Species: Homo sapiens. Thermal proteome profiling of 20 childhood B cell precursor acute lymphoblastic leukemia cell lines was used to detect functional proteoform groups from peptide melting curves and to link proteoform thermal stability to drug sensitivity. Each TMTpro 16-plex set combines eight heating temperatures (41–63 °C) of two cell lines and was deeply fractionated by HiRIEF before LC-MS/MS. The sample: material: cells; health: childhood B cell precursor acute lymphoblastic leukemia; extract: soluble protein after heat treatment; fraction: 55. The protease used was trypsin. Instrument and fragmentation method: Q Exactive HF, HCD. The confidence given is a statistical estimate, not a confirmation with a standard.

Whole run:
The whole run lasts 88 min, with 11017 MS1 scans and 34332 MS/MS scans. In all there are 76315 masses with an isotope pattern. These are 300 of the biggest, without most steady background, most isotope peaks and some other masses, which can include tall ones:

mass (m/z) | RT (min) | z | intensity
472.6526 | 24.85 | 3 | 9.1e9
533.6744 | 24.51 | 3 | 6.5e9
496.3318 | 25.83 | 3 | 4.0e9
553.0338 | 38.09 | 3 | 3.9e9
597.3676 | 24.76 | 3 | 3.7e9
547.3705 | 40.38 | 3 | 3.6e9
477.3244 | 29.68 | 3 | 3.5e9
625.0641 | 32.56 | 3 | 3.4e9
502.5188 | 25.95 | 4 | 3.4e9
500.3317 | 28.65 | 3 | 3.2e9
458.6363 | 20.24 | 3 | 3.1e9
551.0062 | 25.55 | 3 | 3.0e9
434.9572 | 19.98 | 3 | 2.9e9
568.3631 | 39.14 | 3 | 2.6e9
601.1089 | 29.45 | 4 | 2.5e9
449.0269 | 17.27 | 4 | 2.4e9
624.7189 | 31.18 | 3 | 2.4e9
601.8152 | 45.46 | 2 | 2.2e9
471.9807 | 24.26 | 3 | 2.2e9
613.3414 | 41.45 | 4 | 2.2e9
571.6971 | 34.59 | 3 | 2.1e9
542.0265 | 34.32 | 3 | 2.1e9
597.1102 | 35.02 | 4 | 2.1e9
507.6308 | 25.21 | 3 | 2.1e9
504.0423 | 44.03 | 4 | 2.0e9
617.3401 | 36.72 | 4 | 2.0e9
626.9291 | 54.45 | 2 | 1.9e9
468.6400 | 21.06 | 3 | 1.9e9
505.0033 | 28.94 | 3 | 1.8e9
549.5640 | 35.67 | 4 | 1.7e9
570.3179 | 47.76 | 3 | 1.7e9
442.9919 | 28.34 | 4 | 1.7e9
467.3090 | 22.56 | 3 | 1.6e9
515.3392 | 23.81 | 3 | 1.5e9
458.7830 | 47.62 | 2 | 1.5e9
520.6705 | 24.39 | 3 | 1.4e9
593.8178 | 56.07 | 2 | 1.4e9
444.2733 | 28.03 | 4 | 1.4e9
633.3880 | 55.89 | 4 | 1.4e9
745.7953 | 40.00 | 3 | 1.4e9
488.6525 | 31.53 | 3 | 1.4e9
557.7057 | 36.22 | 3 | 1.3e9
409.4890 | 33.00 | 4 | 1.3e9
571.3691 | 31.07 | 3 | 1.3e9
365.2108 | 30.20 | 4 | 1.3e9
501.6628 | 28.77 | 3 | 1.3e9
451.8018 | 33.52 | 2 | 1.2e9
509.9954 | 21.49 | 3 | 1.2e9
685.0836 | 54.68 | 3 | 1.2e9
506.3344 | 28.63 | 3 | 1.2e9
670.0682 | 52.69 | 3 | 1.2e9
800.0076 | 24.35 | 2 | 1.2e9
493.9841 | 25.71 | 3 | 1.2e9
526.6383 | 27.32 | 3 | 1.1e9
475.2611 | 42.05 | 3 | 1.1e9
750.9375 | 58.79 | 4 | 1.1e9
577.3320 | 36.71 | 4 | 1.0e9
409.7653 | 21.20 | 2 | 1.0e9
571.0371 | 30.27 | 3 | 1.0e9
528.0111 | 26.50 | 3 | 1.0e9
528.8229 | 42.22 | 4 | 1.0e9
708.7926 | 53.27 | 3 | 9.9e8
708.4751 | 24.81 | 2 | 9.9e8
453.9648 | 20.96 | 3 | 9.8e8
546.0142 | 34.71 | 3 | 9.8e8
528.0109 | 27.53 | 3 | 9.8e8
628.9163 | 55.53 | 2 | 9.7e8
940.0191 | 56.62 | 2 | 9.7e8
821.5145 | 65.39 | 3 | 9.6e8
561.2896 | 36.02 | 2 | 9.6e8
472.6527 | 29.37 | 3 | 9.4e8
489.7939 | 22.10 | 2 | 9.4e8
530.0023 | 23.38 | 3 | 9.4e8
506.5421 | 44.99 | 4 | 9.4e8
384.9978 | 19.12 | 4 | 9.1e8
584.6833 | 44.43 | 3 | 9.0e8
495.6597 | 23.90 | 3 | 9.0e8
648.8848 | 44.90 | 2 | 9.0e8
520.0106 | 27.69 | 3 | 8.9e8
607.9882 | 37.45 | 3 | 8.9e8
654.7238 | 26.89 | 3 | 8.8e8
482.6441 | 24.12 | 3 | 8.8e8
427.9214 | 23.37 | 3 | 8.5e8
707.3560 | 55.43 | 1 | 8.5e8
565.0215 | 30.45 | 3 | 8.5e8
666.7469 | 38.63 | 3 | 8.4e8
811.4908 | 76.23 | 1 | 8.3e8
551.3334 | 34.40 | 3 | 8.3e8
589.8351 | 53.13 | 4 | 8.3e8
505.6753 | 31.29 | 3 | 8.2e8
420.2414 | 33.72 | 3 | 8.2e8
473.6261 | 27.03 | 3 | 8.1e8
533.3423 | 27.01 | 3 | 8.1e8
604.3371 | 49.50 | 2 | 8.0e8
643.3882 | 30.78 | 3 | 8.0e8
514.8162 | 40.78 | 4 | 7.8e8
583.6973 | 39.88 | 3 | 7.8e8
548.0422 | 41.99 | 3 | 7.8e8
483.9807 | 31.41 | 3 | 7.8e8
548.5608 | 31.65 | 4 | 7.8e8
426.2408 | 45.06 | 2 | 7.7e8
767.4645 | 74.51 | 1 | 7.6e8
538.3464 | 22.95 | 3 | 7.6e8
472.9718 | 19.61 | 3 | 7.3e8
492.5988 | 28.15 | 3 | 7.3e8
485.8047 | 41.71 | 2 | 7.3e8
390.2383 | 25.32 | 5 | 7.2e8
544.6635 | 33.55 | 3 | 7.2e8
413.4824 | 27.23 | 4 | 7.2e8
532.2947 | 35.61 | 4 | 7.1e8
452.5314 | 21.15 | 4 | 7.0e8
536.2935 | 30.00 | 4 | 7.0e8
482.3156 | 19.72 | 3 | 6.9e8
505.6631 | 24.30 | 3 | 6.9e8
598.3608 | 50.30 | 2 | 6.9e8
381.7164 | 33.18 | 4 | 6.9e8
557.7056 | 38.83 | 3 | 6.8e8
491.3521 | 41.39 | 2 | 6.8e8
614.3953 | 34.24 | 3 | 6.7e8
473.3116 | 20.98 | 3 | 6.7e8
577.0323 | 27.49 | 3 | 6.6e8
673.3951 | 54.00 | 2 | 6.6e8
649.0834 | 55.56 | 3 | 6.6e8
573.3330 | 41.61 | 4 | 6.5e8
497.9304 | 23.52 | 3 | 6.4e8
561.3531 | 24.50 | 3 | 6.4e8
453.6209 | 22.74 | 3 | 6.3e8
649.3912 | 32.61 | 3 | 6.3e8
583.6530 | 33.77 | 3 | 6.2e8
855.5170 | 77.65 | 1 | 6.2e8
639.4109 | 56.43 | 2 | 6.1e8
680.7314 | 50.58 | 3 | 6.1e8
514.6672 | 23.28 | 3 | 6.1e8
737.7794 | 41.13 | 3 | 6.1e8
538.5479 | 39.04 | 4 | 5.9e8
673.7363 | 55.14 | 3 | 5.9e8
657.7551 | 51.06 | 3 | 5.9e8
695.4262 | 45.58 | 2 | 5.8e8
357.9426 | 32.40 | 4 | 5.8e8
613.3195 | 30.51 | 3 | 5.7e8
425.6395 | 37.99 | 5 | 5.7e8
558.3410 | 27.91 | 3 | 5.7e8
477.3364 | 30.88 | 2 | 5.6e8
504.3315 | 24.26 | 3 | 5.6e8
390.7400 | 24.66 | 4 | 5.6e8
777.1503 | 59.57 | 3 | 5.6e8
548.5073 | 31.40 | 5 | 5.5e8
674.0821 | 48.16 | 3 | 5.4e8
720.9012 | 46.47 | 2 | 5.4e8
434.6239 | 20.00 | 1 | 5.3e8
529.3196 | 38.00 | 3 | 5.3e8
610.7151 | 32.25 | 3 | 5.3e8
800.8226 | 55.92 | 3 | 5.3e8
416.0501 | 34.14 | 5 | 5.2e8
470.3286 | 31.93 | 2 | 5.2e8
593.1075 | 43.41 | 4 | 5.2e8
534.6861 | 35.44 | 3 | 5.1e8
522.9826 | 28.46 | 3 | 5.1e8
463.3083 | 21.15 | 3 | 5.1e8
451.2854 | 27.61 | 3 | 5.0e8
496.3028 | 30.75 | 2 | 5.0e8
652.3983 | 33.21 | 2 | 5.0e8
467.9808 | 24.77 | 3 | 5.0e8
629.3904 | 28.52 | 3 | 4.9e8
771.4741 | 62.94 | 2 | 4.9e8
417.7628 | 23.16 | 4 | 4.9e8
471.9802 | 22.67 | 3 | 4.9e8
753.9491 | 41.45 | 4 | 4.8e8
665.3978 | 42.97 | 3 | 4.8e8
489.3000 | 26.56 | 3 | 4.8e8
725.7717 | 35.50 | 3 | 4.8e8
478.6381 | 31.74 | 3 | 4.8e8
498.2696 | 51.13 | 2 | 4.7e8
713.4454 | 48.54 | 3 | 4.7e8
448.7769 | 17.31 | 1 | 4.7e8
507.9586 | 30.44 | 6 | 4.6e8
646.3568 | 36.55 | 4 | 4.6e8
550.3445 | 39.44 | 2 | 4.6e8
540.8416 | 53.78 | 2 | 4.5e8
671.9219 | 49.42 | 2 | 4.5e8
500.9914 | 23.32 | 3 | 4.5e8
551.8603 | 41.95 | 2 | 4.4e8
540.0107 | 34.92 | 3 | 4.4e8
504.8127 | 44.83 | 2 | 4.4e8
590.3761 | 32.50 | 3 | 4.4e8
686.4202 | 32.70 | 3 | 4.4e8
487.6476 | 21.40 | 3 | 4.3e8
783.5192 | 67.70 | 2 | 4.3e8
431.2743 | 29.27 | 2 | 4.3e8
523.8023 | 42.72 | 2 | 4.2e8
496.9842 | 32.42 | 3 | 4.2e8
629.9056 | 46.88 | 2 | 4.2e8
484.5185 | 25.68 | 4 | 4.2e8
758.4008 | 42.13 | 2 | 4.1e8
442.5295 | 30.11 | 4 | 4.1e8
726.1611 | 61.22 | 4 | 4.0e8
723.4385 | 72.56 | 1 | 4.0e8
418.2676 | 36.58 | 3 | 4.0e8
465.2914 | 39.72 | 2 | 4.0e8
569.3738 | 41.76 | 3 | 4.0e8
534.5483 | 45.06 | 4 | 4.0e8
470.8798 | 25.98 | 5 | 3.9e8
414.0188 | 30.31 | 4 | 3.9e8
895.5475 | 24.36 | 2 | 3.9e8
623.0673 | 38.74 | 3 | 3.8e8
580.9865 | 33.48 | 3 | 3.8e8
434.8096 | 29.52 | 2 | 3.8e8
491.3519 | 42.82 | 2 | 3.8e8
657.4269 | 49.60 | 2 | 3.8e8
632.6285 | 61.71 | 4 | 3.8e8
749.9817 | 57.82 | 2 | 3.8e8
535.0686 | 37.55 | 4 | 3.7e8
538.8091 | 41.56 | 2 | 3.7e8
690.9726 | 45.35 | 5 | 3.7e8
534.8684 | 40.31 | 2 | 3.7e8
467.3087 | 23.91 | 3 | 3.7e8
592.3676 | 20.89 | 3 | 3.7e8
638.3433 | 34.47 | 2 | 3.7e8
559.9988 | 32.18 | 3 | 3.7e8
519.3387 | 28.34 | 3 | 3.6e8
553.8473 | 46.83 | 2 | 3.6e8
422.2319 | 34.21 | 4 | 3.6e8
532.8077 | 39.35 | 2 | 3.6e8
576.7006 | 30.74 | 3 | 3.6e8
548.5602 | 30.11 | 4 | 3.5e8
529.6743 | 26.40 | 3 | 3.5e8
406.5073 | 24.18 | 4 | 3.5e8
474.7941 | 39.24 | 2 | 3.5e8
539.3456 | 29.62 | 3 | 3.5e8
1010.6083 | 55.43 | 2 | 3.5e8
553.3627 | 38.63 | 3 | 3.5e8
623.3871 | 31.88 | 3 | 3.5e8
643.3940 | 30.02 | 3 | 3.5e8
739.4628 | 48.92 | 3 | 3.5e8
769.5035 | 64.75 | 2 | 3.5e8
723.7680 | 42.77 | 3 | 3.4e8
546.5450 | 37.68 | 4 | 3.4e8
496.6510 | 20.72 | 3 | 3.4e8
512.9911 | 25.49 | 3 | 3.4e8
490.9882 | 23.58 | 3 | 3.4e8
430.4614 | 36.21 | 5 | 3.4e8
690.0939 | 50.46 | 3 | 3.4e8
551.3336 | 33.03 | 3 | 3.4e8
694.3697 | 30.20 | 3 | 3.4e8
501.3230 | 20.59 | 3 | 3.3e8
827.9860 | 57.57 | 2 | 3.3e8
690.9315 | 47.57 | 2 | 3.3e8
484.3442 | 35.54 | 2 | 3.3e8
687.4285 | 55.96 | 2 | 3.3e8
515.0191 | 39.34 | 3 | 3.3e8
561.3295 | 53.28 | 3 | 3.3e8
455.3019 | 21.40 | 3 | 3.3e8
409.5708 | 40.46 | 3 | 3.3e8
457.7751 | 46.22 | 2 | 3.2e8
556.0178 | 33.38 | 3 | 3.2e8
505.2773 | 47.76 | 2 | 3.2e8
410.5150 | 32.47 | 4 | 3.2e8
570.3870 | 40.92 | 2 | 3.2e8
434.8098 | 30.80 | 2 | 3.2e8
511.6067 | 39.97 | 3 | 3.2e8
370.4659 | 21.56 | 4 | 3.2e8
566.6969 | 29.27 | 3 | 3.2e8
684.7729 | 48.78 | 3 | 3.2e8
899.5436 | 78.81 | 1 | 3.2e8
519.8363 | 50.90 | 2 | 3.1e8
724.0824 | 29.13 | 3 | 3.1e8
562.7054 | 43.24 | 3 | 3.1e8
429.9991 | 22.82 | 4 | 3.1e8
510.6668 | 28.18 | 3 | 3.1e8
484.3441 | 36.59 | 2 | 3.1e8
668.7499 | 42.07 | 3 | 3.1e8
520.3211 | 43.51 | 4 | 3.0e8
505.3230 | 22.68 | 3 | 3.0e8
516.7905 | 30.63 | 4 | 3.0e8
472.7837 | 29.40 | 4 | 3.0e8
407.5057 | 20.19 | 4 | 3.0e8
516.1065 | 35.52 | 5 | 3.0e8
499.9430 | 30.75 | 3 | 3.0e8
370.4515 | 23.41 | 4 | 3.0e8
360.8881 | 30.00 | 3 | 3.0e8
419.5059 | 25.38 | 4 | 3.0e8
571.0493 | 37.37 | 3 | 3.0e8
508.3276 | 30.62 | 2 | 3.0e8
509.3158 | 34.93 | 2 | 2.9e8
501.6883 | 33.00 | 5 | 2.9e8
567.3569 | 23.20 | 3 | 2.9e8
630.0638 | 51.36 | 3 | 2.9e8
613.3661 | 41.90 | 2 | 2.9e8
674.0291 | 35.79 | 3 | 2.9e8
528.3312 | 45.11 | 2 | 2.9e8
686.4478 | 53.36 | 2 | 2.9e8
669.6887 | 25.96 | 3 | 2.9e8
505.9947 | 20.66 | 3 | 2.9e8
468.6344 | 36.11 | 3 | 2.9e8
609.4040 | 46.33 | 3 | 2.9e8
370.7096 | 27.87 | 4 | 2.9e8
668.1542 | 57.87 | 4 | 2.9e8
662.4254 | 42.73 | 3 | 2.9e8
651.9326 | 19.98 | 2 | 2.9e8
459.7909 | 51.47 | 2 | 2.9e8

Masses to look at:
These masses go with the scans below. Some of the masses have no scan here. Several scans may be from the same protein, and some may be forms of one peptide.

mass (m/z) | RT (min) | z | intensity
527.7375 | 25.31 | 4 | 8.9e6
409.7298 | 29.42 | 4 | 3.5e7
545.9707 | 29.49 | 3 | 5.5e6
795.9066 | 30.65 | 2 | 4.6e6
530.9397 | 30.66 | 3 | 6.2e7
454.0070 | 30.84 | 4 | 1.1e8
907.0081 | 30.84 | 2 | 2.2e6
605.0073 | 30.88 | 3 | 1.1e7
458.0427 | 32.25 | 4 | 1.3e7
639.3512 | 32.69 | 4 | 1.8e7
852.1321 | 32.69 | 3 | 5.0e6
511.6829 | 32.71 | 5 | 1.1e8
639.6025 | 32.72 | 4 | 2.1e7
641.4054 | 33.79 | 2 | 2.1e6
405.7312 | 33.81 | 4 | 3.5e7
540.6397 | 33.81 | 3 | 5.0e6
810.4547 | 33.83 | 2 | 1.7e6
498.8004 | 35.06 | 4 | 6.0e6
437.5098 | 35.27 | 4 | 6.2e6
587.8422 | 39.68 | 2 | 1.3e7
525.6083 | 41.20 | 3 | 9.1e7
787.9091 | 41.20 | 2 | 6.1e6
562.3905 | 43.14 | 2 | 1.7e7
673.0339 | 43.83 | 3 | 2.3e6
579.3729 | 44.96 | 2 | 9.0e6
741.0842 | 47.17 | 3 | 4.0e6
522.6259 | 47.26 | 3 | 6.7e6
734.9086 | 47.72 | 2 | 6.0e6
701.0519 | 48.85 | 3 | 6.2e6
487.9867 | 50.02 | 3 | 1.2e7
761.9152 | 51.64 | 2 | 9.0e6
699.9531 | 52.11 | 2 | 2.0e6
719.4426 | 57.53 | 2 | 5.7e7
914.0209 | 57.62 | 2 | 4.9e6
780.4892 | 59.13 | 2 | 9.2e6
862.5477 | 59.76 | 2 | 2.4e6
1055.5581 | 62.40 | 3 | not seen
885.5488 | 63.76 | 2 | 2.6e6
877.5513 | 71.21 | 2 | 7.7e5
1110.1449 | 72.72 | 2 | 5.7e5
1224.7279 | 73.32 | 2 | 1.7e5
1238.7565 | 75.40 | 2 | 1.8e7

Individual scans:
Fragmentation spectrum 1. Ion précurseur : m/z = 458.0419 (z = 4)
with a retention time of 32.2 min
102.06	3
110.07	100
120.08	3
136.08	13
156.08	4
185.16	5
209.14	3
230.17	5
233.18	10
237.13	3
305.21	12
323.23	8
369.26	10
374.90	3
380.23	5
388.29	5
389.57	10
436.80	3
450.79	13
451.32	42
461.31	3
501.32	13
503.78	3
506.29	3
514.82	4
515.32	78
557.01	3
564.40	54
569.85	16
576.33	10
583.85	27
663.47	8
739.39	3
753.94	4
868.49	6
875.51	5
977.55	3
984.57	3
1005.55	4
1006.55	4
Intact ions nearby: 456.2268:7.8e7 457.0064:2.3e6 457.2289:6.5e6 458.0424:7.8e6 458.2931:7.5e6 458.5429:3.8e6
Identified fragments:
451.32,y1
564.40,y2
663.47,y3
369.26,b1(2+)
450.79,b2(2+)
515.32,b3(2+)
583.85,b4(2+)
389.57,b4(3+)
209.14,internal HV-CO
237.13,internal HV
102.06,Imm-E
110.07,Imm-H
136.08,Imm-Y
305.21,intact tag
Top hit: (+304.21)-K(+304.21)YEHVLK(+304.21) [very strong]
Protein: E1A-binding protein p400 (EP400, Q96L91)

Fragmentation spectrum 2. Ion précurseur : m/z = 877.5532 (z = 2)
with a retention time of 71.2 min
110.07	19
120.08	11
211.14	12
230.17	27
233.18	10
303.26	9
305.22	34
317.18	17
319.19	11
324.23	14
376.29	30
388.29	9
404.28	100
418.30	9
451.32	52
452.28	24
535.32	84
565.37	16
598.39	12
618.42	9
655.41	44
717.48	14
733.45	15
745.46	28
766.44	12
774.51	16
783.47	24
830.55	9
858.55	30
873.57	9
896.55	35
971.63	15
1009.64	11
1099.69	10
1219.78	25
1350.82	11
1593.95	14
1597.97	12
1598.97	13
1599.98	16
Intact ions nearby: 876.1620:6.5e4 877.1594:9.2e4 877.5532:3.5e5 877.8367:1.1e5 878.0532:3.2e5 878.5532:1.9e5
Identified fragments:
451.32,y1
598.39,y2
655.41,y3
783.47,y4
896.55,y5
1009.64,y6
1219.78,y8
1350.82,y9
404.28,b1
535.32,b2
745.46,b4
858.55,b5
971.63,b6
1099.69,b7
766.44,y4-NH3
376.29,a1
830.55,a5
211.14,internal PL
324.23,internal PLI
565.37,internal PLIIQ
120.08,Imm-F
305.22,intact tag
Top hit: (+304.21)-VMPLIIQGFK(+304.21) [very strong]
Protein: Selenide, water dikinase 1 (SEPHS1, P49903)

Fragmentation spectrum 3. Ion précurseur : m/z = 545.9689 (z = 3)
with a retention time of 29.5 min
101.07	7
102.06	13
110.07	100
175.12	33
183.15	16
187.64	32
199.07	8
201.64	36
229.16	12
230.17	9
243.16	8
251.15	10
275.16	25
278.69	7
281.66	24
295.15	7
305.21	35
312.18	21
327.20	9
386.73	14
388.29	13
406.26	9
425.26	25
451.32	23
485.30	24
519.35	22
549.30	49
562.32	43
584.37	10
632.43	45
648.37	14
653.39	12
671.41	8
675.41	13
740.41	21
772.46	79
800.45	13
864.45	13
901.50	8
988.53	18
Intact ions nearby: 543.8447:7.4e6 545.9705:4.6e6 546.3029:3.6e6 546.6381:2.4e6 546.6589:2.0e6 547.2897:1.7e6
Identified fragments:
175.12,y1
312.18,y2
425.26,y3
562.32,y4
281.66,y4(2+)
675.41,y5
772.46,y6
386.73,y6(2+)
901.50,y7
988.53,y8
549.30,b2
648.37,b3
864.45,b5
295.15,y2-NH3
485.30,b2-CH4SO
584.37,b3-CH4SO
671.41,b4-CH4SO
800.45,b5-CH4SO
251.15,internal IH
102.06,Imm-E
110.07,Imm-H
305.21,intact tag
Top hit: (+304.21)-PM(+15.99)VSEPIHIHR [very strong]
Protein: Inositol hexakisphosphate and diphosphoinositol-pentakisphosphate kinase 2 (PPIP5K2, O43314)

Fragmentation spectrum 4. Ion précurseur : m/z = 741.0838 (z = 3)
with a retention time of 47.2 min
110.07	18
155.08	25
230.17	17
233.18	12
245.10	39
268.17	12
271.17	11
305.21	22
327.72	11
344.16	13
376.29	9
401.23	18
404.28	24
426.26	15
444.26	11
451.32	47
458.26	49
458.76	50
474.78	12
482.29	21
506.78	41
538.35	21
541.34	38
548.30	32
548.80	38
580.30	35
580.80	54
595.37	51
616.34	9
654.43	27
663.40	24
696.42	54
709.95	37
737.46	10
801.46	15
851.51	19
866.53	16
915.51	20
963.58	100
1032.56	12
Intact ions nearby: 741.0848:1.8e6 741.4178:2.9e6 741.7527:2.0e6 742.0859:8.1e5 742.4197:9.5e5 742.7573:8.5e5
Identified fragments:
451.32,y1
538.35,y2
595.37,y3
696.42,y4
866.53,y6
963.58,y7
482.29,y7(2+)
404.28,b1
541.34,b2
271.17,b2(2+)
654.43,b3
327.72,b3(2+)
801.46,b4
401.23,b4(2+)
915.51,b5
458.26,b5(2+)
506.78,b6(2+)
580.30,b7(2+)
737.46,b4-CH4SO
851.51,b5-CH4SO
376.29,a1
155.08,internal PG
245.10,internal PM(+15.99)
268.17,internal PGL
344.16,internal PM(+15.99)V
110.07,Imm-H
305.21,intact tag
458.76,b5(2+) 13C
Top hit: (+304.21)-VHLM(+15.99)NPM(+15.99)VPGLTGSK(+304.21) [very strong]
Protein: Tyrosine--tRNA ligase, cytoplasmic (YARS1, P54577)

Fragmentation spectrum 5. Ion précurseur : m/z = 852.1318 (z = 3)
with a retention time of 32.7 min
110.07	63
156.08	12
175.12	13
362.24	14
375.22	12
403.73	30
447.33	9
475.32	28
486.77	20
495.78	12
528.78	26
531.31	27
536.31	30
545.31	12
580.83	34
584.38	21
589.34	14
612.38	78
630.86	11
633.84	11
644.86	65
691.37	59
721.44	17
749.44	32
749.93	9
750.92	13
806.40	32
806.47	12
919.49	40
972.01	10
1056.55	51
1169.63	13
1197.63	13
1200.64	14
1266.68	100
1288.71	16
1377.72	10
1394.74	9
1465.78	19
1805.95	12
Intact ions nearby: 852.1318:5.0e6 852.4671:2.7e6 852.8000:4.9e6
Identified fragments:
175.12,y1
691.37,y6
806.40,y7
919.49,y8
1056.55,y9
528.78,y9(2+)
1169.63,y10
1266.68,y11
633.84,y11(2+)
1394.74,y12
1465.78,y13
1805.95,y17
972.01,y18(2+)
362.24,b1
475.32,b2
612.38,b3
749.44,b4
375.22,b4(2+)
806.47,b5
403.73,b5(2+)
495.78,b7(2+)
545.31,b8(2+)
580.83,b9(2+)
1288.71,b10
644.86,b10(2+)
749.93,b12(2+)
1377.72,y12-NH3
486.77,b7-H2O(2+)
536.31,b8-H2O(2+)
447.33,a2
584.38,a3
721.44,a4
110.07,Imm-H
Top hit: (+304.21)-GIHHGPSVAQPIHLDSTQLSR [very strong]
Protein: Kinetochore protein Spc24 (SPC24, Q8NBT2)

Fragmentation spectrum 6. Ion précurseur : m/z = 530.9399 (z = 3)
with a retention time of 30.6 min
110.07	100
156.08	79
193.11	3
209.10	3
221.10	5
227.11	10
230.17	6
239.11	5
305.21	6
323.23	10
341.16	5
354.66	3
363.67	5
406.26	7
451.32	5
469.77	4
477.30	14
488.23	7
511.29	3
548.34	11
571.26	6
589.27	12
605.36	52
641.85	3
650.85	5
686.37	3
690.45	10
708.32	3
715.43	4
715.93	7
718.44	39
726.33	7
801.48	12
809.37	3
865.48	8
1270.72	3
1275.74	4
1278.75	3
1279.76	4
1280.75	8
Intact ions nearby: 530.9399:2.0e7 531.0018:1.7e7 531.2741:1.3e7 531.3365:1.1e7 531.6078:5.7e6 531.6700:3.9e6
Identified fragments:
156.08,y1
227.11,y2
341.16,y3
488.23,y4
589.27,y5
726.33,y6
363.67,y6(2+)
406.26,b1
477.30,b2
548.34,b3
605.36,b4
718.44,b5
865.48,b6
209.10,y2-H2O
571.26,y5-H2O
708.32,y6-H2O
354.66,y6-H2O(2+)
809.37,y7-CH4SO
801.48,b6-CH4SO
690.45,a5
221.10,internal HT-H2O
239.11,internal HT
110.07,Imm-H
305.21,intact tag
Top hit: (+304.21)-TAAGLM(+15.99)HTFNAH [very strong]
Protein: Selenide, water dikinase 1 (SEPHS1, P49903) (or a close relative)

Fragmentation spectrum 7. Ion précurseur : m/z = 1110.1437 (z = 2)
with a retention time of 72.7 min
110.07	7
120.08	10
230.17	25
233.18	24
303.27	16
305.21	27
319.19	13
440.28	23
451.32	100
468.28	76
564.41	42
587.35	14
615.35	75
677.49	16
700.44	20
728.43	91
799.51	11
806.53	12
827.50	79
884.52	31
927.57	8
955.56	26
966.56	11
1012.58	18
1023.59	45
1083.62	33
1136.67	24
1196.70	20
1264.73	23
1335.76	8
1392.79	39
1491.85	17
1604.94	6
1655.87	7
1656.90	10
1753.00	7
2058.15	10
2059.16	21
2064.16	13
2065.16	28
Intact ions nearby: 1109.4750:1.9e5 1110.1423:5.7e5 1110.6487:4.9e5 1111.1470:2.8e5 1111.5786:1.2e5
Identified fragments:
451.32,y1
564.41,y2
677.49,y3
806.53,y4
966.56,y5
1023.59,y6
1136.67,y7
1264.73,y9
1335.76,y10
1392.79,y11
1491.85,y12
1604.94,y13
468.28,b1
615.35,b2
728.43,b3
827.50,b4
884.52,b5
955.56,b6
1012.58,b7
1083.62,b8
1196.70,b9
1655.87,b13
440.28,a1
587.35,a2
700.44,a3
799.51,a4
927.57,a6
120.08,Imm-F
305.21,intact tag
Top hit: (+304.21)-YFLVGAGAIGC(+57.02)ELLK(+304.21) [very strong]
Protein: Ubiquitin-like modifier-activating enzyme 1 (UBA1, P22314)

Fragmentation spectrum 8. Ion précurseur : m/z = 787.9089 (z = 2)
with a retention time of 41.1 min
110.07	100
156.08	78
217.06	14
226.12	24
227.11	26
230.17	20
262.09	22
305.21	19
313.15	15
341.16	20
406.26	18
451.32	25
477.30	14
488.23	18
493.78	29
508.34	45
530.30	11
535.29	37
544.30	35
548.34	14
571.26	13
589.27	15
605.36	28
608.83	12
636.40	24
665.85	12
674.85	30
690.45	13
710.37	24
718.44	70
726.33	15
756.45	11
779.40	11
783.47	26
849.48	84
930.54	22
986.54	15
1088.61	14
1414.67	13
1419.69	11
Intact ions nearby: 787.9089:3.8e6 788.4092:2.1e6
Relative to scan 6, the neutral mass is about 15.99 Da lighter. Shared peaks include scan 6's b4, b5, y1, y2, y3, y4, y5 and y6. Moved by the same mass: that scan's b6 to 849.48.
Identified fragments:
156.08,y1
227.11,y2
341.16,y3
488.23,y4
589.27,y5
726.33,y6
406.26,b1
477.30,b2
548.34,b3
605.36,b4
718.44,b5
849.48,b6
986.54,b7
493.78,b7(2+)
544.30,b8(2+)
674.85,b10(2+)
710.37,b11(2+)
571.26,y5-H2O
535.29,b8-H2O(2+)
608.83,b9-H2O(2+)
665.85,b10-H2O(2+)
690.45,a5
779.40,p-NH3(2+)
110.07,Imm-H
305.21,intact tag
Top hit: (+304.21)-TAAGLMHTFNAH [very strong]
Protein: Selenide, water dikinase 1 (SEPHS1, P49903) (or a close relative)

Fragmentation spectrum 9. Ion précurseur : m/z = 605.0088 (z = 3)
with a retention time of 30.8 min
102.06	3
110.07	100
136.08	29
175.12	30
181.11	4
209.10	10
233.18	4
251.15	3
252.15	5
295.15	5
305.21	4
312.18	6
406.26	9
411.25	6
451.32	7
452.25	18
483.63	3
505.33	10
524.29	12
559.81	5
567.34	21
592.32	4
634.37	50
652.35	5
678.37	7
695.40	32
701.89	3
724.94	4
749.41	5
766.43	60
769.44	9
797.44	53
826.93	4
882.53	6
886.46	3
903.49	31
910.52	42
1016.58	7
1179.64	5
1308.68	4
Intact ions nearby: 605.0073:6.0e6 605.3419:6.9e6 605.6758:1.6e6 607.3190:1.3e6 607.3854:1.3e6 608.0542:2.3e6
Identified fragments:
175.12,y1
312.18,y2
411.25,y3
567.34,y5
695.40,y6
766.43,y7
903.49,y8
452.25,y8(2+)
1016.58,y9
1179.64,y10
1308.68,y11
406.26,b1
505.33,b2
634.37,b3
797.44,b4
910.52,b5
524.29,b6(2+)
559.81,b7(2+)
652.35,b9(2+)
701.89,b10(2+)
295.15,y2-NH3
678.37,y6-NH3
749.41,y7-NH3
886.46,y8-NH3
769.44,a4
882.53,a5
181.11,internal HA-CO
209.10,internal HA
251.15,internal LH
102.06,Imm-E
110.07,Imm-H
136.08,Imm-Y
305.21,intact tag
Top hit: (+304.21)-TVEYLHAQGVVHR [very strong]
Protein: Ribosomal protein S6 kinase alpha-3 (RPS6KA3, P51812)

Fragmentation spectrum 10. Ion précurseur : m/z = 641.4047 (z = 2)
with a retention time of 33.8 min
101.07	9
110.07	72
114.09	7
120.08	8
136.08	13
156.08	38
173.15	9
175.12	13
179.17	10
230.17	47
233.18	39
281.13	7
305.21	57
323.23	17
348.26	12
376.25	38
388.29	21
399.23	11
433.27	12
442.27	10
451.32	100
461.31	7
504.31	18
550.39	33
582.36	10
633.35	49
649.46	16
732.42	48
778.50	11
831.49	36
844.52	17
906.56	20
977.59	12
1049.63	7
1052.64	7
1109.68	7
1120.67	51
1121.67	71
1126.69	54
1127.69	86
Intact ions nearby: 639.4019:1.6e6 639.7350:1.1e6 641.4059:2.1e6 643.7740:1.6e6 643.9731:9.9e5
Identified fragments:
451.32,y1
550.39,y2
649.46,y3
778.50,y4
906.56,y6
376.25,b1
433.27,b2
504.31,b3
633.35,b4
732.42,b5
831.49,b6
348.26,a1
305.21,intact tag
Top hit: (+304.21)-AGAEVVK(+304.21) [very strong]
Protein: Tyrosine--tRNA ligase, cytoplasmic (YARS1, P54577)

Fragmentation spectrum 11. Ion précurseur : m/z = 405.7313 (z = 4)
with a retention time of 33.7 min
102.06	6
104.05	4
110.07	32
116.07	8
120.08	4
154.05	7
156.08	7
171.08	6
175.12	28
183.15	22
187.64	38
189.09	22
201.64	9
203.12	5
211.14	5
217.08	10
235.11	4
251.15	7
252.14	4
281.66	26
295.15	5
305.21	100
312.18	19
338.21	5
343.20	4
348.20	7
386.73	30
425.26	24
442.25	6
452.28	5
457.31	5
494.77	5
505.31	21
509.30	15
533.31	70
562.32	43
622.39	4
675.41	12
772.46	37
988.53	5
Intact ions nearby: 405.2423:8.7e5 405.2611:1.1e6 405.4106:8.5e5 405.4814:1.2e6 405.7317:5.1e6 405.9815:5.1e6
Compared with scan 3, the neutral mass is about 15.99 Da lighter. Recurring here: scan 3's y2, y3, y4, y4(2+), y5, y6, y6(2+) and y8. Moved by the same mass: scan 3's b2 to 533.31.
Identified fragments:
175.12,y1
312.18,y2
425.26,y3
562.32,y4
281.66,y4(2+)
675.41,y5
338.21,y5(2+)
772.46,y6
386.73,y6(2+)
988.53,y8
494.77,y8(2+)
533.31,b2
295.15,y2-NH3
442.25,y7-H2O(2+)
505.31,a2
183.15,internal PI-CO
189.09,internal SE-CO
211.14,internal PI
217.08,internal SE
251.15,internal IH
348.20,internal PIH
102.06,Imm-E
104.05,Imm-M
110.07,Imm-H
305.21,intact tag
Top hit: (+304.21)-PMVSEPIHIHR [very strong]
Protein: Inositol hexakisphosphate and diphosphoinositol-pentakisphosphate kinase 2 (PPIP5K2, O43314)

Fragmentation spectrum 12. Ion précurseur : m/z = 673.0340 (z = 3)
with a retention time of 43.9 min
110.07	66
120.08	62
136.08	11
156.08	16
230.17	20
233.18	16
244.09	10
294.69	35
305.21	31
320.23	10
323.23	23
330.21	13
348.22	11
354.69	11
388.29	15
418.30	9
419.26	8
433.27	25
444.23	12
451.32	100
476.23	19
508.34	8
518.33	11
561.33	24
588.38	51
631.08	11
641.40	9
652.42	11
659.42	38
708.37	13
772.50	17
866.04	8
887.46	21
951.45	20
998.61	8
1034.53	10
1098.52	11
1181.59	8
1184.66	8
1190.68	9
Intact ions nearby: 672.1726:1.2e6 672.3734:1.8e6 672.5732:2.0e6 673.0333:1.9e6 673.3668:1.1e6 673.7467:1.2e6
Identified fragments:
451.32,y1
588.38,y2
294.69,y2(2+)
659.42,y3
330.21,y3(2+)
772.50,y4
433.27,b1
561.33,b2
708.37,b3
951.45,b5
1098.52,b6
887.46,b5-CH4SO
1034.53,b6-CH4SO
1181.59,b7-CH4SO
244.09,internal QD
110.07,Imm-H
120.08,Imm-F
305.21,intact tag
Top hit: (+304.21)-QQM(+15.99)QDFFLAHK(+304.21) [very strong]
Protein: Serrate RNA effector molecule homolog (SRRT, Q9BXP5)

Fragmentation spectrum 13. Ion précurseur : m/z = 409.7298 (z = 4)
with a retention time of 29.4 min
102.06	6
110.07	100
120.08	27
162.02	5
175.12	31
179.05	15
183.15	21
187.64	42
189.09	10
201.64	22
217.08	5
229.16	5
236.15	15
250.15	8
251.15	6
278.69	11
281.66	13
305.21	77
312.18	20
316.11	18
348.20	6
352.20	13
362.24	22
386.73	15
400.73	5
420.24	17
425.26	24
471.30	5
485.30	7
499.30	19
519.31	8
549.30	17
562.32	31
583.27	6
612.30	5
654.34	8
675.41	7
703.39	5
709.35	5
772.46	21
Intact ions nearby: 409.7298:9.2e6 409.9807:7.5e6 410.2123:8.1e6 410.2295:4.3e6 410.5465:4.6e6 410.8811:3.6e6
The same neutral mass as scan 3, in a different charge state and at about the same time. Shared peaks include scan 3's y1, y2, y3, y4, y4(2+), y5, y6 and y6(2+).
Identified fragments:
175.12,y1
312.18,y2
425.26,y3
562.32,y4
281.66,y4(2+)
675.41,y5
772.46,y6
386.73,y6(2+)
549.30,b2
485.30,b2-CH4SO
348.20,internal PIH
102.06,Imm-E
110.07,Imm-H
305.21,intact tag
Top hit: (+304.21)-PM(+15.99)VSEPIHIHR [very strong]
Protein: Inositol hexakisphosphate and diphosphoinositol-pentakisphosphate kinase 2 (PPIP5K2, O43314)

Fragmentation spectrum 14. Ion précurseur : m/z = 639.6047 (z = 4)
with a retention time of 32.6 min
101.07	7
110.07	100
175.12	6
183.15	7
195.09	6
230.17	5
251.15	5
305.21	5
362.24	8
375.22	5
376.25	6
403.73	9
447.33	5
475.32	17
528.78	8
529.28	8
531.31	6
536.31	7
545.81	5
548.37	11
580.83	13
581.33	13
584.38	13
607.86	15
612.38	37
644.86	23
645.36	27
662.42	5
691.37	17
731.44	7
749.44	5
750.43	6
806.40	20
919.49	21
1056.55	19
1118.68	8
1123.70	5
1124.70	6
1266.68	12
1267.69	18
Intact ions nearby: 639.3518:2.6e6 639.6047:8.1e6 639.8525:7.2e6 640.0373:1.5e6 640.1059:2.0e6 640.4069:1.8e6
Identified fragments:
175.12,y1
691.37,y6
806.40,y7
919.49,y8
1056.55,y9
528.78,y9(2+)
1266.68,y11
362.24,b1
475.32,b2
612.38,b3
749.44,b4
375.22,b4(2+)
403.73,b5(2+)
580.83,b9(2+)
644.86,b10(2+)
536.31,b8-H2O(2+)
447.33,a2
584.38,a3
195.09,internal HG
251.15,internal IH
101.07,Imm-Q
110.07,Imm-H
305.21,intact tag
529.28,y9(2+) 13C
581.33,b9(2+) 13C
645.36,b10(2+) 13C
1267.69,y11 13C
Top hit: (+304.21)-GIHHGPSVAQPIHLDSTQLSR with an M+1 precursor [very strong]
Protein: Kinetochore protein Spc24 (SPC24, Q8NBT2)

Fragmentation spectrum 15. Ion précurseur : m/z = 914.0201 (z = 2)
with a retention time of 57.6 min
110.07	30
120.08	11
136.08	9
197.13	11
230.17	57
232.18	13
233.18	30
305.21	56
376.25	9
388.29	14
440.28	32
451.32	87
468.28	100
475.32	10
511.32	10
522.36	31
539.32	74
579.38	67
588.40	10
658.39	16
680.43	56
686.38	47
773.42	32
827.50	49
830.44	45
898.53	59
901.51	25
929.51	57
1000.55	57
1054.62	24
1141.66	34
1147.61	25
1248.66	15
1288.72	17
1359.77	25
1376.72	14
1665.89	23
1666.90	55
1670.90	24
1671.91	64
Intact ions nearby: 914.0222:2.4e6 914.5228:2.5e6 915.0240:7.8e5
Identified fragments:
451.32,y1
522.36,y2
579.38,y3
680.43,y4
827.50,y5
898.53,y6
1054.62,y8
1141.66,y9
1288.72,y10
1359.77,y11
468.28,b1
539.32,b2
686.38,b3
773.42,b4
830.44,b5
929.51,b6
1000.55,b7
1147.61,b8
1248.66,b9
1376.72,b11
440.28,a1
511.32,a2
658.39,a3
901.51,a6
120.08,Imm-F
136.08,Imm-Y
305.21,intact tag
Top hit: (+304.21)-YAFSGVAFTGAK(+304.21) [very strong]
Protein: Thymidylate kinase (DTYMK, P23919)

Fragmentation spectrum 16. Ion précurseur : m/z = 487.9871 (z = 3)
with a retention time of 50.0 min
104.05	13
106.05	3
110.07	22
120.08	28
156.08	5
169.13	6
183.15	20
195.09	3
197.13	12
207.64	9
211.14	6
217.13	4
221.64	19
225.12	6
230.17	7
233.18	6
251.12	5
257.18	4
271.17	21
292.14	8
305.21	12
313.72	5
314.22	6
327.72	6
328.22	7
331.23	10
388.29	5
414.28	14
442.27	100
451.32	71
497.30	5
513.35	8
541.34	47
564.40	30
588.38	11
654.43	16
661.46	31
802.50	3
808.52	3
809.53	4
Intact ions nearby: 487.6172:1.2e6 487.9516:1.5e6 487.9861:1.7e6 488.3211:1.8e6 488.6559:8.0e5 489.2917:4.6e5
Identified fragments:
451.32,y1
564.40,y2
661.46,y3
331.23,y3(2+)
808.52,y4
442.27,b1
221.64,b1(2+)
541.34,b2
271.17,b2(2+)
654.43,b3
327.72,b3(2+)
414.28,a1
513.35,a2
183.15,internal PL-CO
211.14,internal PL
110.07,Imm-H
120.08,Imm-F
305.21,intact tag
Top hit: (+304.21)-HVLFPLK(+304.21) [very strong]
Protein: Tyrosine--tRNA ligase, cytoplasmic (YARS1, P54577)

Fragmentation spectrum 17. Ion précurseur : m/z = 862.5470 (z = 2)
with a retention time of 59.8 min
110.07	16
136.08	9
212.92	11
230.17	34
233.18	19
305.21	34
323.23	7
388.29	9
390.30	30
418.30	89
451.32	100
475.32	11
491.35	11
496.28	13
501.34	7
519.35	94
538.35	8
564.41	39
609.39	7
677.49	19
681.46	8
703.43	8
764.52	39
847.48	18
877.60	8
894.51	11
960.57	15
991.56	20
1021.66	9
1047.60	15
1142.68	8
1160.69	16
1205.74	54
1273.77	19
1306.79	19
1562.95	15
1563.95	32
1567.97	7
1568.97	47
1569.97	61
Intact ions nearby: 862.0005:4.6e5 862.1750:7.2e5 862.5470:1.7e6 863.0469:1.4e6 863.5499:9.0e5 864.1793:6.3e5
Identified fragments:
451.32,y1
564.41,y2
677.49,y3
764.52,y4
877.60,y5
1021.66,y7
1205.74,y9
1306.79,y10
418.30,b1
519.35,b2
703.43,b4
847.48,b6
960.57,b7
1047.60,b8
1160.69,b9
1273.77,b10
501.34,b2-H2O
1142.68,b9-H2O
390.30,a1
491.35,a2
305.21,intact tag
Top hit: (+304.21)-LTPSGSISLIK(+304.21) [very strong]
Protein: Inositol hexakisphosphate and diphosphoinositol-pentakisphosphate kinase 2 (PPIP5K2, O43314)

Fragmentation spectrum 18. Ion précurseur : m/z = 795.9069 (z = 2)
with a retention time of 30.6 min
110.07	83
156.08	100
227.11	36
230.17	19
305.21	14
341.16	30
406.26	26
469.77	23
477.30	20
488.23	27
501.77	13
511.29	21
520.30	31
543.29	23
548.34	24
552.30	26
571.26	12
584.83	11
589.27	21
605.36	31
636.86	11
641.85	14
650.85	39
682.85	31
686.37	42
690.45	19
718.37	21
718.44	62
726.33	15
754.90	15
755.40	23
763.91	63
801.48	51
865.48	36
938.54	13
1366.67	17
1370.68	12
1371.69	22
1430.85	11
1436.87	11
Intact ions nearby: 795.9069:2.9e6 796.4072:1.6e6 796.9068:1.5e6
Same neutral mass as scan 6, in a different charge state and at about the same time. Recurring here: scan 6's b5, b6, y1, y2, y3, y4, y5 and y6.
Identified fragments:
156.08,y1
227.11,y2
341.16,y3
488.23,y4
589.27,y5
726.33,y6
406.26,b1
477.30,b2
548.34,b3
605.36,b4
718.44,b5
865.48,b6
501.77,b7(2+)
552.30,b8(2+)
682.85,b10(2+)
718.37,b11(2+)
571.26,y5-H2O
801.48,b6-CH4SO
938.54,b7-CH4SO
543.29,b8-H2O(2+)
690.45,a5
763.91,p-CH4SO(2+)
110.07,Imm-H
305.21,intact tag
Top hit: (+304.21)-TAAGLM(+15.99)HTFNAH [very strong]
Protein: Selenide, water dikinase 1 (SEPHS1, P49903) (or a close relative)

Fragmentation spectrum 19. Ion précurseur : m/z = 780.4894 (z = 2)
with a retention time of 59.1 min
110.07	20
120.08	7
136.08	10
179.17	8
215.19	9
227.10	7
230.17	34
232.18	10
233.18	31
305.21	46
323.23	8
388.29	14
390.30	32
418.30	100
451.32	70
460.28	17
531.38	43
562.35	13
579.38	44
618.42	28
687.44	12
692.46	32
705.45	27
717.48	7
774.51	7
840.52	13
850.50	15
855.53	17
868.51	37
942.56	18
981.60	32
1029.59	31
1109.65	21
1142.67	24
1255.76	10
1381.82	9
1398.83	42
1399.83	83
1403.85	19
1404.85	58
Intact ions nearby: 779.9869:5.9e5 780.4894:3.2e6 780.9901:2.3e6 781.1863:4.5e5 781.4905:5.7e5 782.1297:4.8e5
Identified fragments:
451.32,y1
579.38,y2
692.46,y3
855.53,y4
942.56,y5
1029.59,y6
1142.67,y7
418.30,b1
531.38,b2
618.42,b3
705.45,b4
868.51,b5
981.60,b6
1109.65,b7
562.35,y2-NH3
687.44,b4-H2O
850.50,b5-H2O
390.30,a1
840.52,a5
136.08,Imm-Y
305.21,intact tag
Top hit: (+304.21)-LLSSYLQK(+304.21) [very strong]
Protein: Thymidylate kinase (DTYMK, P23919)

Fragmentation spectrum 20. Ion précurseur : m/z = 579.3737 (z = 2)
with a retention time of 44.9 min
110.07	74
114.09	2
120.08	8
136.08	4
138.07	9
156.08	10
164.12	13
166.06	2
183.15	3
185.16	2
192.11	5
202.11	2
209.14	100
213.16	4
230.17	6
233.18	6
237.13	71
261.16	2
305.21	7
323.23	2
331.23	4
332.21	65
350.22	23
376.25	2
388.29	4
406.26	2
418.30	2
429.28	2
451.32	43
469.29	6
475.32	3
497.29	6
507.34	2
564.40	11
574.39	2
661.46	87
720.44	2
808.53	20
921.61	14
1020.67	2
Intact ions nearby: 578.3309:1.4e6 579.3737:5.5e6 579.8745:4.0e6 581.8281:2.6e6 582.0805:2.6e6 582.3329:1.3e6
Relative to scan 16, the neutral mass is about 304.21 Da lighter. The peaks in common include scan 16's y1, y2, y3 and y4. Shifted by that mass: that scan's b2 to 237.13, b3 to 350.22.
Identified fragments:
451.32,y1
564.40,y2
661.46,y3
808.53,y4
921.61,y5
1020.67,y6
237.13,b2
350.22,b3
497.29,b4
332.21,b3-H2O
209.14,a2
469.29,a4
185.16,internal VL-CO
213.16,internal VL
261.16,internal LF
110.07,Imm-H
120.08,Imm-F
305.21,intact tag
Top hit: HVLFPLK(+304.21) [very strong]
Protein: Tyrosine--tRNA ligase, cytoplasmic (YARS1, P54577)

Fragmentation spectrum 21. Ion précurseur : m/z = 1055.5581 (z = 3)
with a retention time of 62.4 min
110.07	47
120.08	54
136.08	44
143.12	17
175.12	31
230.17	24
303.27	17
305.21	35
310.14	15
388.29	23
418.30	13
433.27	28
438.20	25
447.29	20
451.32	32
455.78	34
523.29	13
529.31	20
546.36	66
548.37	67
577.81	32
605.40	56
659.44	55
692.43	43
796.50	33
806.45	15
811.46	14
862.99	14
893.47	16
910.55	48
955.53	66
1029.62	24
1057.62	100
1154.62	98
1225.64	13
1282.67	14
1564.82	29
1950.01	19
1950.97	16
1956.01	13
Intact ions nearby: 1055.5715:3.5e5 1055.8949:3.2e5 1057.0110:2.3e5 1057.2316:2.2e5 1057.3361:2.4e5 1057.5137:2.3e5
Identified fragments:
451.32,y1
548.37,y2
605.40,y3
692.43,y4
1154.62,y7
577.81,y7(2+)
1282.67,y9
433.27,b1
546.36,b2
659.44,b3
796.50,b4
910.55,b5
455.78,b5(2+)
1057.62,b6
529.31,b6(2+)
893.47,y5-NH3
1029.62,a6
310.14,internal PPD
438.20,internal PPDQ
110.07,Imm-H
120.08,Imm-F
305.21,intact tag
Top hit: (+304.21)-QLLHNFPPDQLTSSGAPFW(+31.99)SGPK(+304.21) [strong]
Protein: Ubiquitin-like modifier-activating enzyme 1 (UBA1, P22314)

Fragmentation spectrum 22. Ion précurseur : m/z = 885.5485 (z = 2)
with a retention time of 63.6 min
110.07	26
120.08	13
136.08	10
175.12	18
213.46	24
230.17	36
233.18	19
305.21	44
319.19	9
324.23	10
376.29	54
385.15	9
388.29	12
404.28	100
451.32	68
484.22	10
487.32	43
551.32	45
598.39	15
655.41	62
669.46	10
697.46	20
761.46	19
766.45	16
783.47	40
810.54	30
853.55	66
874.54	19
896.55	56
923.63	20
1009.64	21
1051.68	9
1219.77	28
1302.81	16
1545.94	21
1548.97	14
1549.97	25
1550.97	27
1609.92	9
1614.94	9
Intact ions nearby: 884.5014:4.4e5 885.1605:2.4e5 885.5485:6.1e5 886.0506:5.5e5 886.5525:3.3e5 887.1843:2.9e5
Relative to scan 2, the neutral mass is about 15.99 Da heavier. Recurring here: that scan's b1, y1, y2, y3, y4, y5, y6 and y8. Moved by the same mass: scan 2's b2 to 551.32, b4 to 761.46, b5 to 874.54.
Identified fragments:
451.32,y1
598.39,y2
655.41,y3
783.47,y4
896.55,y5
1009.64,y6
1219.77,y8
404.28,b1
551.32,b2
761.46,b4
874.54,b5
766.45,y4-NH3
1302.81,y9-CH4SO
487.32,b2-CH4SO
697.46,b4-CH4SO
810.54,b5-CH4SO
923.63,b6-CH4SO
1051.68,b7-CH4SO
376.29,a1
853.55,p-CH4SO(2+)
324.23,internal PLI
120.08,Imm-F
305.21,intact tag
Top hit: (+304.21)-VM(+15.99)PLIIQGFK(+304.21) [very strong]
Protein: Selenide, water dikinase 1 (SEPHS1, P49903)

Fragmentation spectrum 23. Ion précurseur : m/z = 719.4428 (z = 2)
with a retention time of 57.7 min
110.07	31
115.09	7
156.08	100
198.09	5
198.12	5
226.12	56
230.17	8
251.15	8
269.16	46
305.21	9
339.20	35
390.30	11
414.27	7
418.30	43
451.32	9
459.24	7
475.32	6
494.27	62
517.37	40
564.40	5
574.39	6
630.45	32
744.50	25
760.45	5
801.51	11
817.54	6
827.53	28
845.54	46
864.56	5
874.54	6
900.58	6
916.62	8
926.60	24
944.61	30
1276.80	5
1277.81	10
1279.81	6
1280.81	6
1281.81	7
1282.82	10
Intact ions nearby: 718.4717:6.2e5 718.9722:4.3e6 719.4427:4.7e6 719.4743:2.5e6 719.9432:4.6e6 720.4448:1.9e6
Identified fragments:
156.08,y1
269.16,y2
494.27,y4
418.30,b1
517.37,b2
630.45,b3
744.50,b4
845.54,b5
944.61,b6
1282.82,b9
251.15,y2-H2O
827.53,b5-H2O
926.60,b6-H2O
390.30,a1
817.54,a5
916.62,a6
198.12,internal PQ-CO
226.12,internal PQ
339.20,internal PQL
110.07,Imm-H
305.21,intact tag
Top hit: (+304.21)-IVINTVPQLH [very strong]
Protein: Semaphorin-4D (SEMA4D, Q92854)

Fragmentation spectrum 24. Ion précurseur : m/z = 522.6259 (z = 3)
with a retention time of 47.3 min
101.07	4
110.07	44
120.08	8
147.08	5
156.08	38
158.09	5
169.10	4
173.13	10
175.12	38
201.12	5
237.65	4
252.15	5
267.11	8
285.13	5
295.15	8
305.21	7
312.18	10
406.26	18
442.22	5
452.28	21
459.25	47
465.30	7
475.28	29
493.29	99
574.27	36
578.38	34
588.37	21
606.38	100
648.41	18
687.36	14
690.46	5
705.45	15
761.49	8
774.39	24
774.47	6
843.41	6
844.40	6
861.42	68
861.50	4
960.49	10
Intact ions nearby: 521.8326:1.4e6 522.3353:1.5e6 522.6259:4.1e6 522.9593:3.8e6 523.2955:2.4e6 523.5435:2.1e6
Identified fragments:
175.12,y1
312.18,y2
459.25,y3
574.27,y4
687.36,y5
774.39,y6
861.42,y7
960.49,y8
406.26,b1
493.29,b2
606.38,b3
705.45,b4
158.09,y1-NH3
295.15,y2-NH3
442.22,y3-NH3
843.41,y7-H2O
844.40,y7-NH3
475.28,b2-H2O
588.37,b3-H2O
774.47,b5-H2O
861.50,b6-H2O
465.30,a2
578.38,a3
173.13,internal SI-CO
201.12,internal SI
285.13,internal FH
110.07,Imm-H
120.08,Imm-F
305.21,intact tag
Top hit: (+304.21)-TSIVSSLDFHR [very strong]
Protein: Ankyrin repeat and sterile alpha motif domain-containing protein 1B (ANKS1B, Q7Z6G8)

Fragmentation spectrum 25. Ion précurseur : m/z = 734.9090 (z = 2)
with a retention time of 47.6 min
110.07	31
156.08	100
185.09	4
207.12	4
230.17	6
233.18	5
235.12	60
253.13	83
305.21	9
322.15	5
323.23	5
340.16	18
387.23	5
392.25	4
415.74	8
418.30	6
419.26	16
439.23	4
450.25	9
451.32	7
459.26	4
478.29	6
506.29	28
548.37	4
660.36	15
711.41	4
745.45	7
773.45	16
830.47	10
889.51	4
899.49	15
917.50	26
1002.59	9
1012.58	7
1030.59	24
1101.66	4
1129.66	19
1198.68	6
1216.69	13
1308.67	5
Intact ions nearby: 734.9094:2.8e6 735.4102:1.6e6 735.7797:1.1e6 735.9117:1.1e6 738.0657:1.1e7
Identified fragments:
156.08,y1
253.13,y2
340.16,y3
439.23,y4
419.26,b1
506.29,b2
660.36,b4
773.45,b5
830.47,b6
917.50,b7
1030.59,b8
1129.66,b9
1216.69,b10
235.12,y2-H2O
322.15,y3-H2O
899.49,b7-H2O
1012.58,b8-H2O
1198.68,b10-H2O
478.29,a2
745.45,a5
889.51,a7
1002.59,a8
1101.66,a9
185.09,internal SP
387.23,internal SLVS
110.07,Imm-H
305.21,intact tag
Top hit: (+304.21)-NSPGLGSLVSPH [very strong]
Protein: RING finger protein 214 (RNF214, Q8ND24)

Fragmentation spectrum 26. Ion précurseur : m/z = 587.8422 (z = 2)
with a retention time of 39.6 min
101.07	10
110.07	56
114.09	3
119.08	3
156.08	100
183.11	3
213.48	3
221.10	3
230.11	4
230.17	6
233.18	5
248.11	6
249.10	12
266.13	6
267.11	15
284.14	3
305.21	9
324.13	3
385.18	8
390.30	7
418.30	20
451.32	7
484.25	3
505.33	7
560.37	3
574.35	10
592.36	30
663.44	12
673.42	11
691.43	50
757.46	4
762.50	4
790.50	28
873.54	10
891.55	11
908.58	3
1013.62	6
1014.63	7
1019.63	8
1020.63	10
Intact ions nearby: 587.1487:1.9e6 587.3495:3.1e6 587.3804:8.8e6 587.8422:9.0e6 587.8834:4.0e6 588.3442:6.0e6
Identified fragments:
156.08,y1
284.14,y2
385.18,y3
484.25,y4
418.30,b1
505.33,b2
592.36,b3
691.43,b4
790.50,b5
891.55,b6
266.13,y2-H2O
267.11,y2-NH3
574.35,b3-H2O
673.42,b4-H2O
873.54,b6-H2O
390.30,a1
663.44,a4
762.50,a5
230.11,internal TQ
101.07,Imm-Q
110.07,Imm-H
305.21,intact tag
Top hit: (+304.21)-LSSVVTQH [very strong]
Protein: Tyrosine--tRNA ligase, cytoplasmic (YARS1, P54577)

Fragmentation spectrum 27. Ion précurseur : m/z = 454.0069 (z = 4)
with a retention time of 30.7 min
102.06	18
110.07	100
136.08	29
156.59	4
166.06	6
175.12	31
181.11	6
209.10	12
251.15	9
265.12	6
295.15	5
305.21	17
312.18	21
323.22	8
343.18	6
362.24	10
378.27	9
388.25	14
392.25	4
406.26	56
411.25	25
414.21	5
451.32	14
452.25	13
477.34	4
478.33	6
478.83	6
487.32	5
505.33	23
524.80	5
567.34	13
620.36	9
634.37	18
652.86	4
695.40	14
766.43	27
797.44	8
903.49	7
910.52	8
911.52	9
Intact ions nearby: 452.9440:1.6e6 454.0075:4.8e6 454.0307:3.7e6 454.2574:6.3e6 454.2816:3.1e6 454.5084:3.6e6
Same neutral mass as scan 9, in a different charge state and at about the same time. Shared peaks include scan 9's y1, y2, y3, y5, y6, y7, y8 and y8(2+).
Identified fragments:
175.12,y1
312.18,y2
156.59,y2(2+)
411.25,y3
567.34,y5
695.40,y6
766.43,y7
903.49,y8
452.25,y8(2+)
406.26,b1
505.33,b2
634.37,b3
797.44,b4
910.52,b5
295.15,y2-NH3
487.32,b2-H2O
378.27,a1
477.34,a2
181.11,internal HA-CO
209.10,internal HA
251.15,internal LH
414.21,internal YLH
102.06,Imm-E
110.07,Imm-H
136.08,Imm-Y
305.21,intact tag
911.52,b5 13C
Top hit: (+304.21)-TVEYLHAQGVVHR [very strong]
Protein: Ribosomal protein S6 kinase alpha-3 (RPS6KA3, P51812)

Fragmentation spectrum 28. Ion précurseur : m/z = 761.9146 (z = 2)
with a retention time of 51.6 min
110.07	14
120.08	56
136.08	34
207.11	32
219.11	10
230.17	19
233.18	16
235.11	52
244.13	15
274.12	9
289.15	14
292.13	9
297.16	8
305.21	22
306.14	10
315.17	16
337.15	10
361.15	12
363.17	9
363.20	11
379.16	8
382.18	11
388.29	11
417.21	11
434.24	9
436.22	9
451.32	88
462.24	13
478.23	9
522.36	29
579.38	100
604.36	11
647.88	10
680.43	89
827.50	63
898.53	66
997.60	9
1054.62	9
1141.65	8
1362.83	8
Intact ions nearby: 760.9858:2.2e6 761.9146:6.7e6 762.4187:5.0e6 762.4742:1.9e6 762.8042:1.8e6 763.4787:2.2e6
Against scan 15, this peptide measures about 304.21 Da lighter. Recurring here: scan 15's y1, y2, y3, y4, y5, y6, y8 and y9. Shifted by that mass: that scan's b2 to 235.11, b3 to 382.18.
Identified fragments:
451.32,y1
522.36,y2
579.38,y3
680.43,y4
827.50,y5
898.53,y6
997.60,y7
1054.62,y8
1141.65,y9
235.11,b2
382.18,b3
207.11,a2
219.11,internal AF
244.13,internal SGV
274.12,internal FSG-H2O
292.13,internal FSG
306.14,internal AFS
315.17,internal SGVA
363.17,internal AFSG
120.08,Imm-F
136.08,Imm-Y
305.21,intact tag
Top hit: YAFSGVAFTGAK(+304.21) [very strong]
Protein: Thymidylate kinase (DTYMK, P23919)

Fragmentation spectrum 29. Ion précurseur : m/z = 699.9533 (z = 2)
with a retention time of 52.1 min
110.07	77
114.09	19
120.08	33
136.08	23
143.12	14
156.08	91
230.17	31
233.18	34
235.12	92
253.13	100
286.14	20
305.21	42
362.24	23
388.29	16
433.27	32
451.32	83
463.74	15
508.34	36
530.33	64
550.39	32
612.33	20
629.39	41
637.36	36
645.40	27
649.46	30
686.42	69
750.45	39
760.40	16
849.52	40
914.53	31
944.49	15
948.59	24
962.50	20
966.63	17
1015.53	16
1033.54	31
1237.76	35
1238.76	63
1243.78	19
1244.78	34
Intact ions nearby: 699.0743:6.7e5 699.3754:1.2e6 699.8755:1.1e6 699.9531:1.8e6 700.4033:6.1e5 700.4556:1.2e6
Identified fragments:
451.32,y1
550.39,y2
649.46,y3
966.63,y6
433.27,b1
637.36,b3
750.45,b4
849.52,b5
948.59,b6
120.08,Imm-F
305.21,intact tag
Top hit: (+304.21)-QGFIVVK(+304.21) [very strong]
Protein: Enhancer of mRNA-decapping protein 4 (EDC4, Q6P2E9)

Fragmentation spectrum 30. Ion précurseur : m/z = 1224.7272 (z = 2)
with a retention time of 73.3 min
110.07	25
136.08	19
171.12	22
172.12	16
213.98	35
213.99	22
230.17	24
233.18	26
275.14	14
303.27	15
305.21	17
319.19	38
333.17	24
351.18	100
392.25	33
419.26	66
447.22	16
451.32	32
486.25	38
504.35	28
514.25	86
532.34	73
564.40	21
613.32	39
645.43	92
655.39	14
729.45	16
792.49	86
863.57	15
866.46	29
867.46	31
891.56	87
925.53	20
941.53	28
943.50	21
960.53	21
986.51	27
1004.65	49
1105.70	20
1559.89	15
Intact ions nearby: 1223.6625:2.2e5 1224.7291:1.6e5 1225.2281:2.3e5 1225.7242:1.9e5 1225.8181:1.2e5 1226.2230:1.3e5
Identified fragments: no assignments
Top hit: unidentified

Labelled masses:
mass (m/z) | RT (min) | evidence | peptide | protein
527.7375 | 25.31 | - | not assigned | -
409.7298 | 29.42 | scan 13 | (+304.21)-PM(+15.99)VSEPIHIHR | PPIP5K2
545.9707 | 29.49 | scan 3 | (+304.21)-PM(+15.99)VSEPIHIHR | PPIP5K2
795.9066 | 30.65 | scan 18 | (+304.21)-TAAGLM(+15.99)HTFNAH | SEPHS1 (or a close relative)
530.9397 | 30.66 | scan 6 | (+304.21)-TAAGLM(+15.99)HTFNAH | SEPHS1 (or a close relative)
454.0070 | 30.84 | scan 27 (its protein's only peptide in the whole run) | (+304.21)-TVEYLHAQGVVHR | RPS6KA3 (rests on one peptide)
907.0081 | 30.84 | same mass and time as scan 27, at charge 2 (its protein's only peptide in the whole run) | (+304.21)-TVEYLHAQGVVHR | RPS6KA3 (rests on one peptide)
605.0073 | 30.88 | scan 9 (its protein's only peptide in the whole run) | (+304.21)-TVEYLHAQGVVHR | RPS6KA3 (rests on one peptide)
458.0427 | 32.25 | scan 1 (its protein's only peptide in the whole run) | (+304.21)-K(+304.21)YEHVLK(+304.21) | EP400 (rests on one peptide)
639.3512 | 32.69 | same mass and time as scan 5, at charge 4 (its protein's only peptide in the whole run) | (+304.21)-GIHHGPSVAQPIHLDSTQLSR | SPC24 (rests on one peptide)
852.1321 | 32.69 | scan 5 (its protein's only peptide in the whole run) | (+304.21)-GIHHGPSVAQPIHLDSTQLSR | SPC24 (rests on one peptide)
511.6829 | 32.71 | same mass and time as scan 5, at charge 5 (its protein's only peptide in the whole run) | (+304.21)-GIHHGPSVAQPIHLDSTQLSR | SPC24 (rests on one peptide)
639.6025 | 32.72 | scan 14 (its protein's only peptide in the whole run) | (+304.21)-GIHHGPSVAQPIHLDSTQLSR with an M+1 precursor | SPC24 (rests on one peptide)
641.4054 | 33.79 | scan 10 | (+304.21)-AGAEVVK(+304.21) | YARS1
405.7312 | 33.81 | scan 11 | (+304.21)-PMVSEPIHIHR | PPIP5K2
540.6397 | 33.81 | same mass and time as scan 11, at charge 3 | (+304.21)-PMVSEPIHIHR | PPIP5K2
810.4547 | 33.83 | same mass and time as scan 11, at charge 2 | (+304.21)-PMVSEPIHIHR | PPIP5K2
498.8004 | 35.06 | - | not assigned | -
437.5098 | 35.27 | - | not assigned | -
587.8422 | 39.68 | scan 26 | (+304.21)-LSSVVTQH | YARS1
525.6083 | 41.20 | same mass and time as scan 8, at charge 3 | (+304.21)-TAAGLMHTFNAH | SEPHS1 (or a close relative)
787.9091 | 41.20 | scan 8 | (+304.21)-TAAGLMHTFNAH | SEPHS1 (or a close relative)
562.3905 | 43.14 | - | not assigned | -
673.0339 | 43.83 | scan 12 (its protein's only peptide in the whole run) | (+304.21)-QQM(+15.99)QDFFLAHK(+304.21) | SRRT (rests on one peptide)
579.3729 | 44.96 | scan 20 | HVLFPLK(+304.21) | YARS1
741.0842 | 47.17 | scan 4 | (+304.21)-VHLM(+15.99)NPM(+15.99)VPGLTGSK(+304.21) | YARS1
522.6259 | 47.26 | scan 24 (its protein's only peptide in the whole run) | (+304.21)-TSIVSSLDFHR | ANKS1B (rests on one peptide)
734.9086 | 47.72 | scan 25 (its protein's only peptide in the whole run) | (+304.21)-NSPGLGSLVSPH | RNF214 (rests on one peptide)
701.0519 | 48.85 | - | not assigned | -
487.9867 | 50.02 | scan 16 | (+304.21)-HVLFPLK(+304.21) | YARS1
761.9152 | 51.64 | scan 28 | YAFSGVAFTGAK(+304.21) | DTYMK
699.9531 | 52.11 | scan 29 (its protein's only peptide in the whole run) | (+304.21)-QGFIVVK(+304.21) | EDC4 (rests on one peptide)
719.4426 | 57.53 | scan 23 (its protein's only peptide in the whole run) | (+304.21)-IVINTVPQLH | SEMA4D (rests on one peptide)
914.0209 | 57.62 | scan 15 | (+304.21)-YAFSGVAFTGAK(+304.21) | DTYMK
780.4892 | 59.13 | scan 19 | (+304.21)-LLSSYLQK(+304.21) | DTYMK
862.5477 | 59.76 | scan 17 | (+304.21)-LTPSGSISLIK(+304.21) | PPIP5K2
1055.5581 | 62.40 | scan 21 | (+304.21)-QLLHNFPPDQLTSSGAPFW(+31.99)SGPK(+304.21) | UBA1
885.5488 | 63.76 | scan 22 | (+304.21)-VM(+15.99)PLIIQGFK(+304.21) | SEPHS1
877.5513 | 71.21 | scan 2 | (+304.21)-VMPLIIQGFK(+304.21) | SEPHS1
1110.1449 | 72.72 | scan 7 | (+304.21)-YFLVGAGAIGC(+57.02)ELLK(+304.21) | UBA1
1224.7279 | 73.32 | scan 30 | not assigned | -
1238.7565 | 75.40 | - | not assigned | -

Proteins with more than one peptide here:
- Scans 2, 6, 8, 18 and 22: 2 peptides of Selenide, water dikinase 1 (SEPHS1, P49903). These scans cover residues 140-149 and 250-261 of its 392 residues. 1 of the peptides could also come from a close relative.
- Scans 3, 11, 13 and 17: 2 peptides of Inositol hexakisphosphate and diphosphoinositol-pentakisphosphate kinase 2 (PPIP5K2, O43314). These scans cover residues 641-651 and 950-960 of its 1243 residues.
- Scans 4, 10, 16, 20 and 26: 4 peptides of Tyrosine--tRNA ligase, cytoplasmic (YARS1, P54577). These scans cover residues 136-143, 148-154, 208-222 and 266-272 of its 528 residues.
- Scans 7 and 21: 2 peptides of Ubiquitin-like modifier-activating enzyme 1 (UBA1, P22314). These scans cover residues 471-485 and 724-746 of its 1058 residues.
- Scans 15, 19 and 28: 2 peptides of Thymidylate kinase (DTYMK, P23919). These scans cover residues 52-59 and 98-109 of its 212 residues.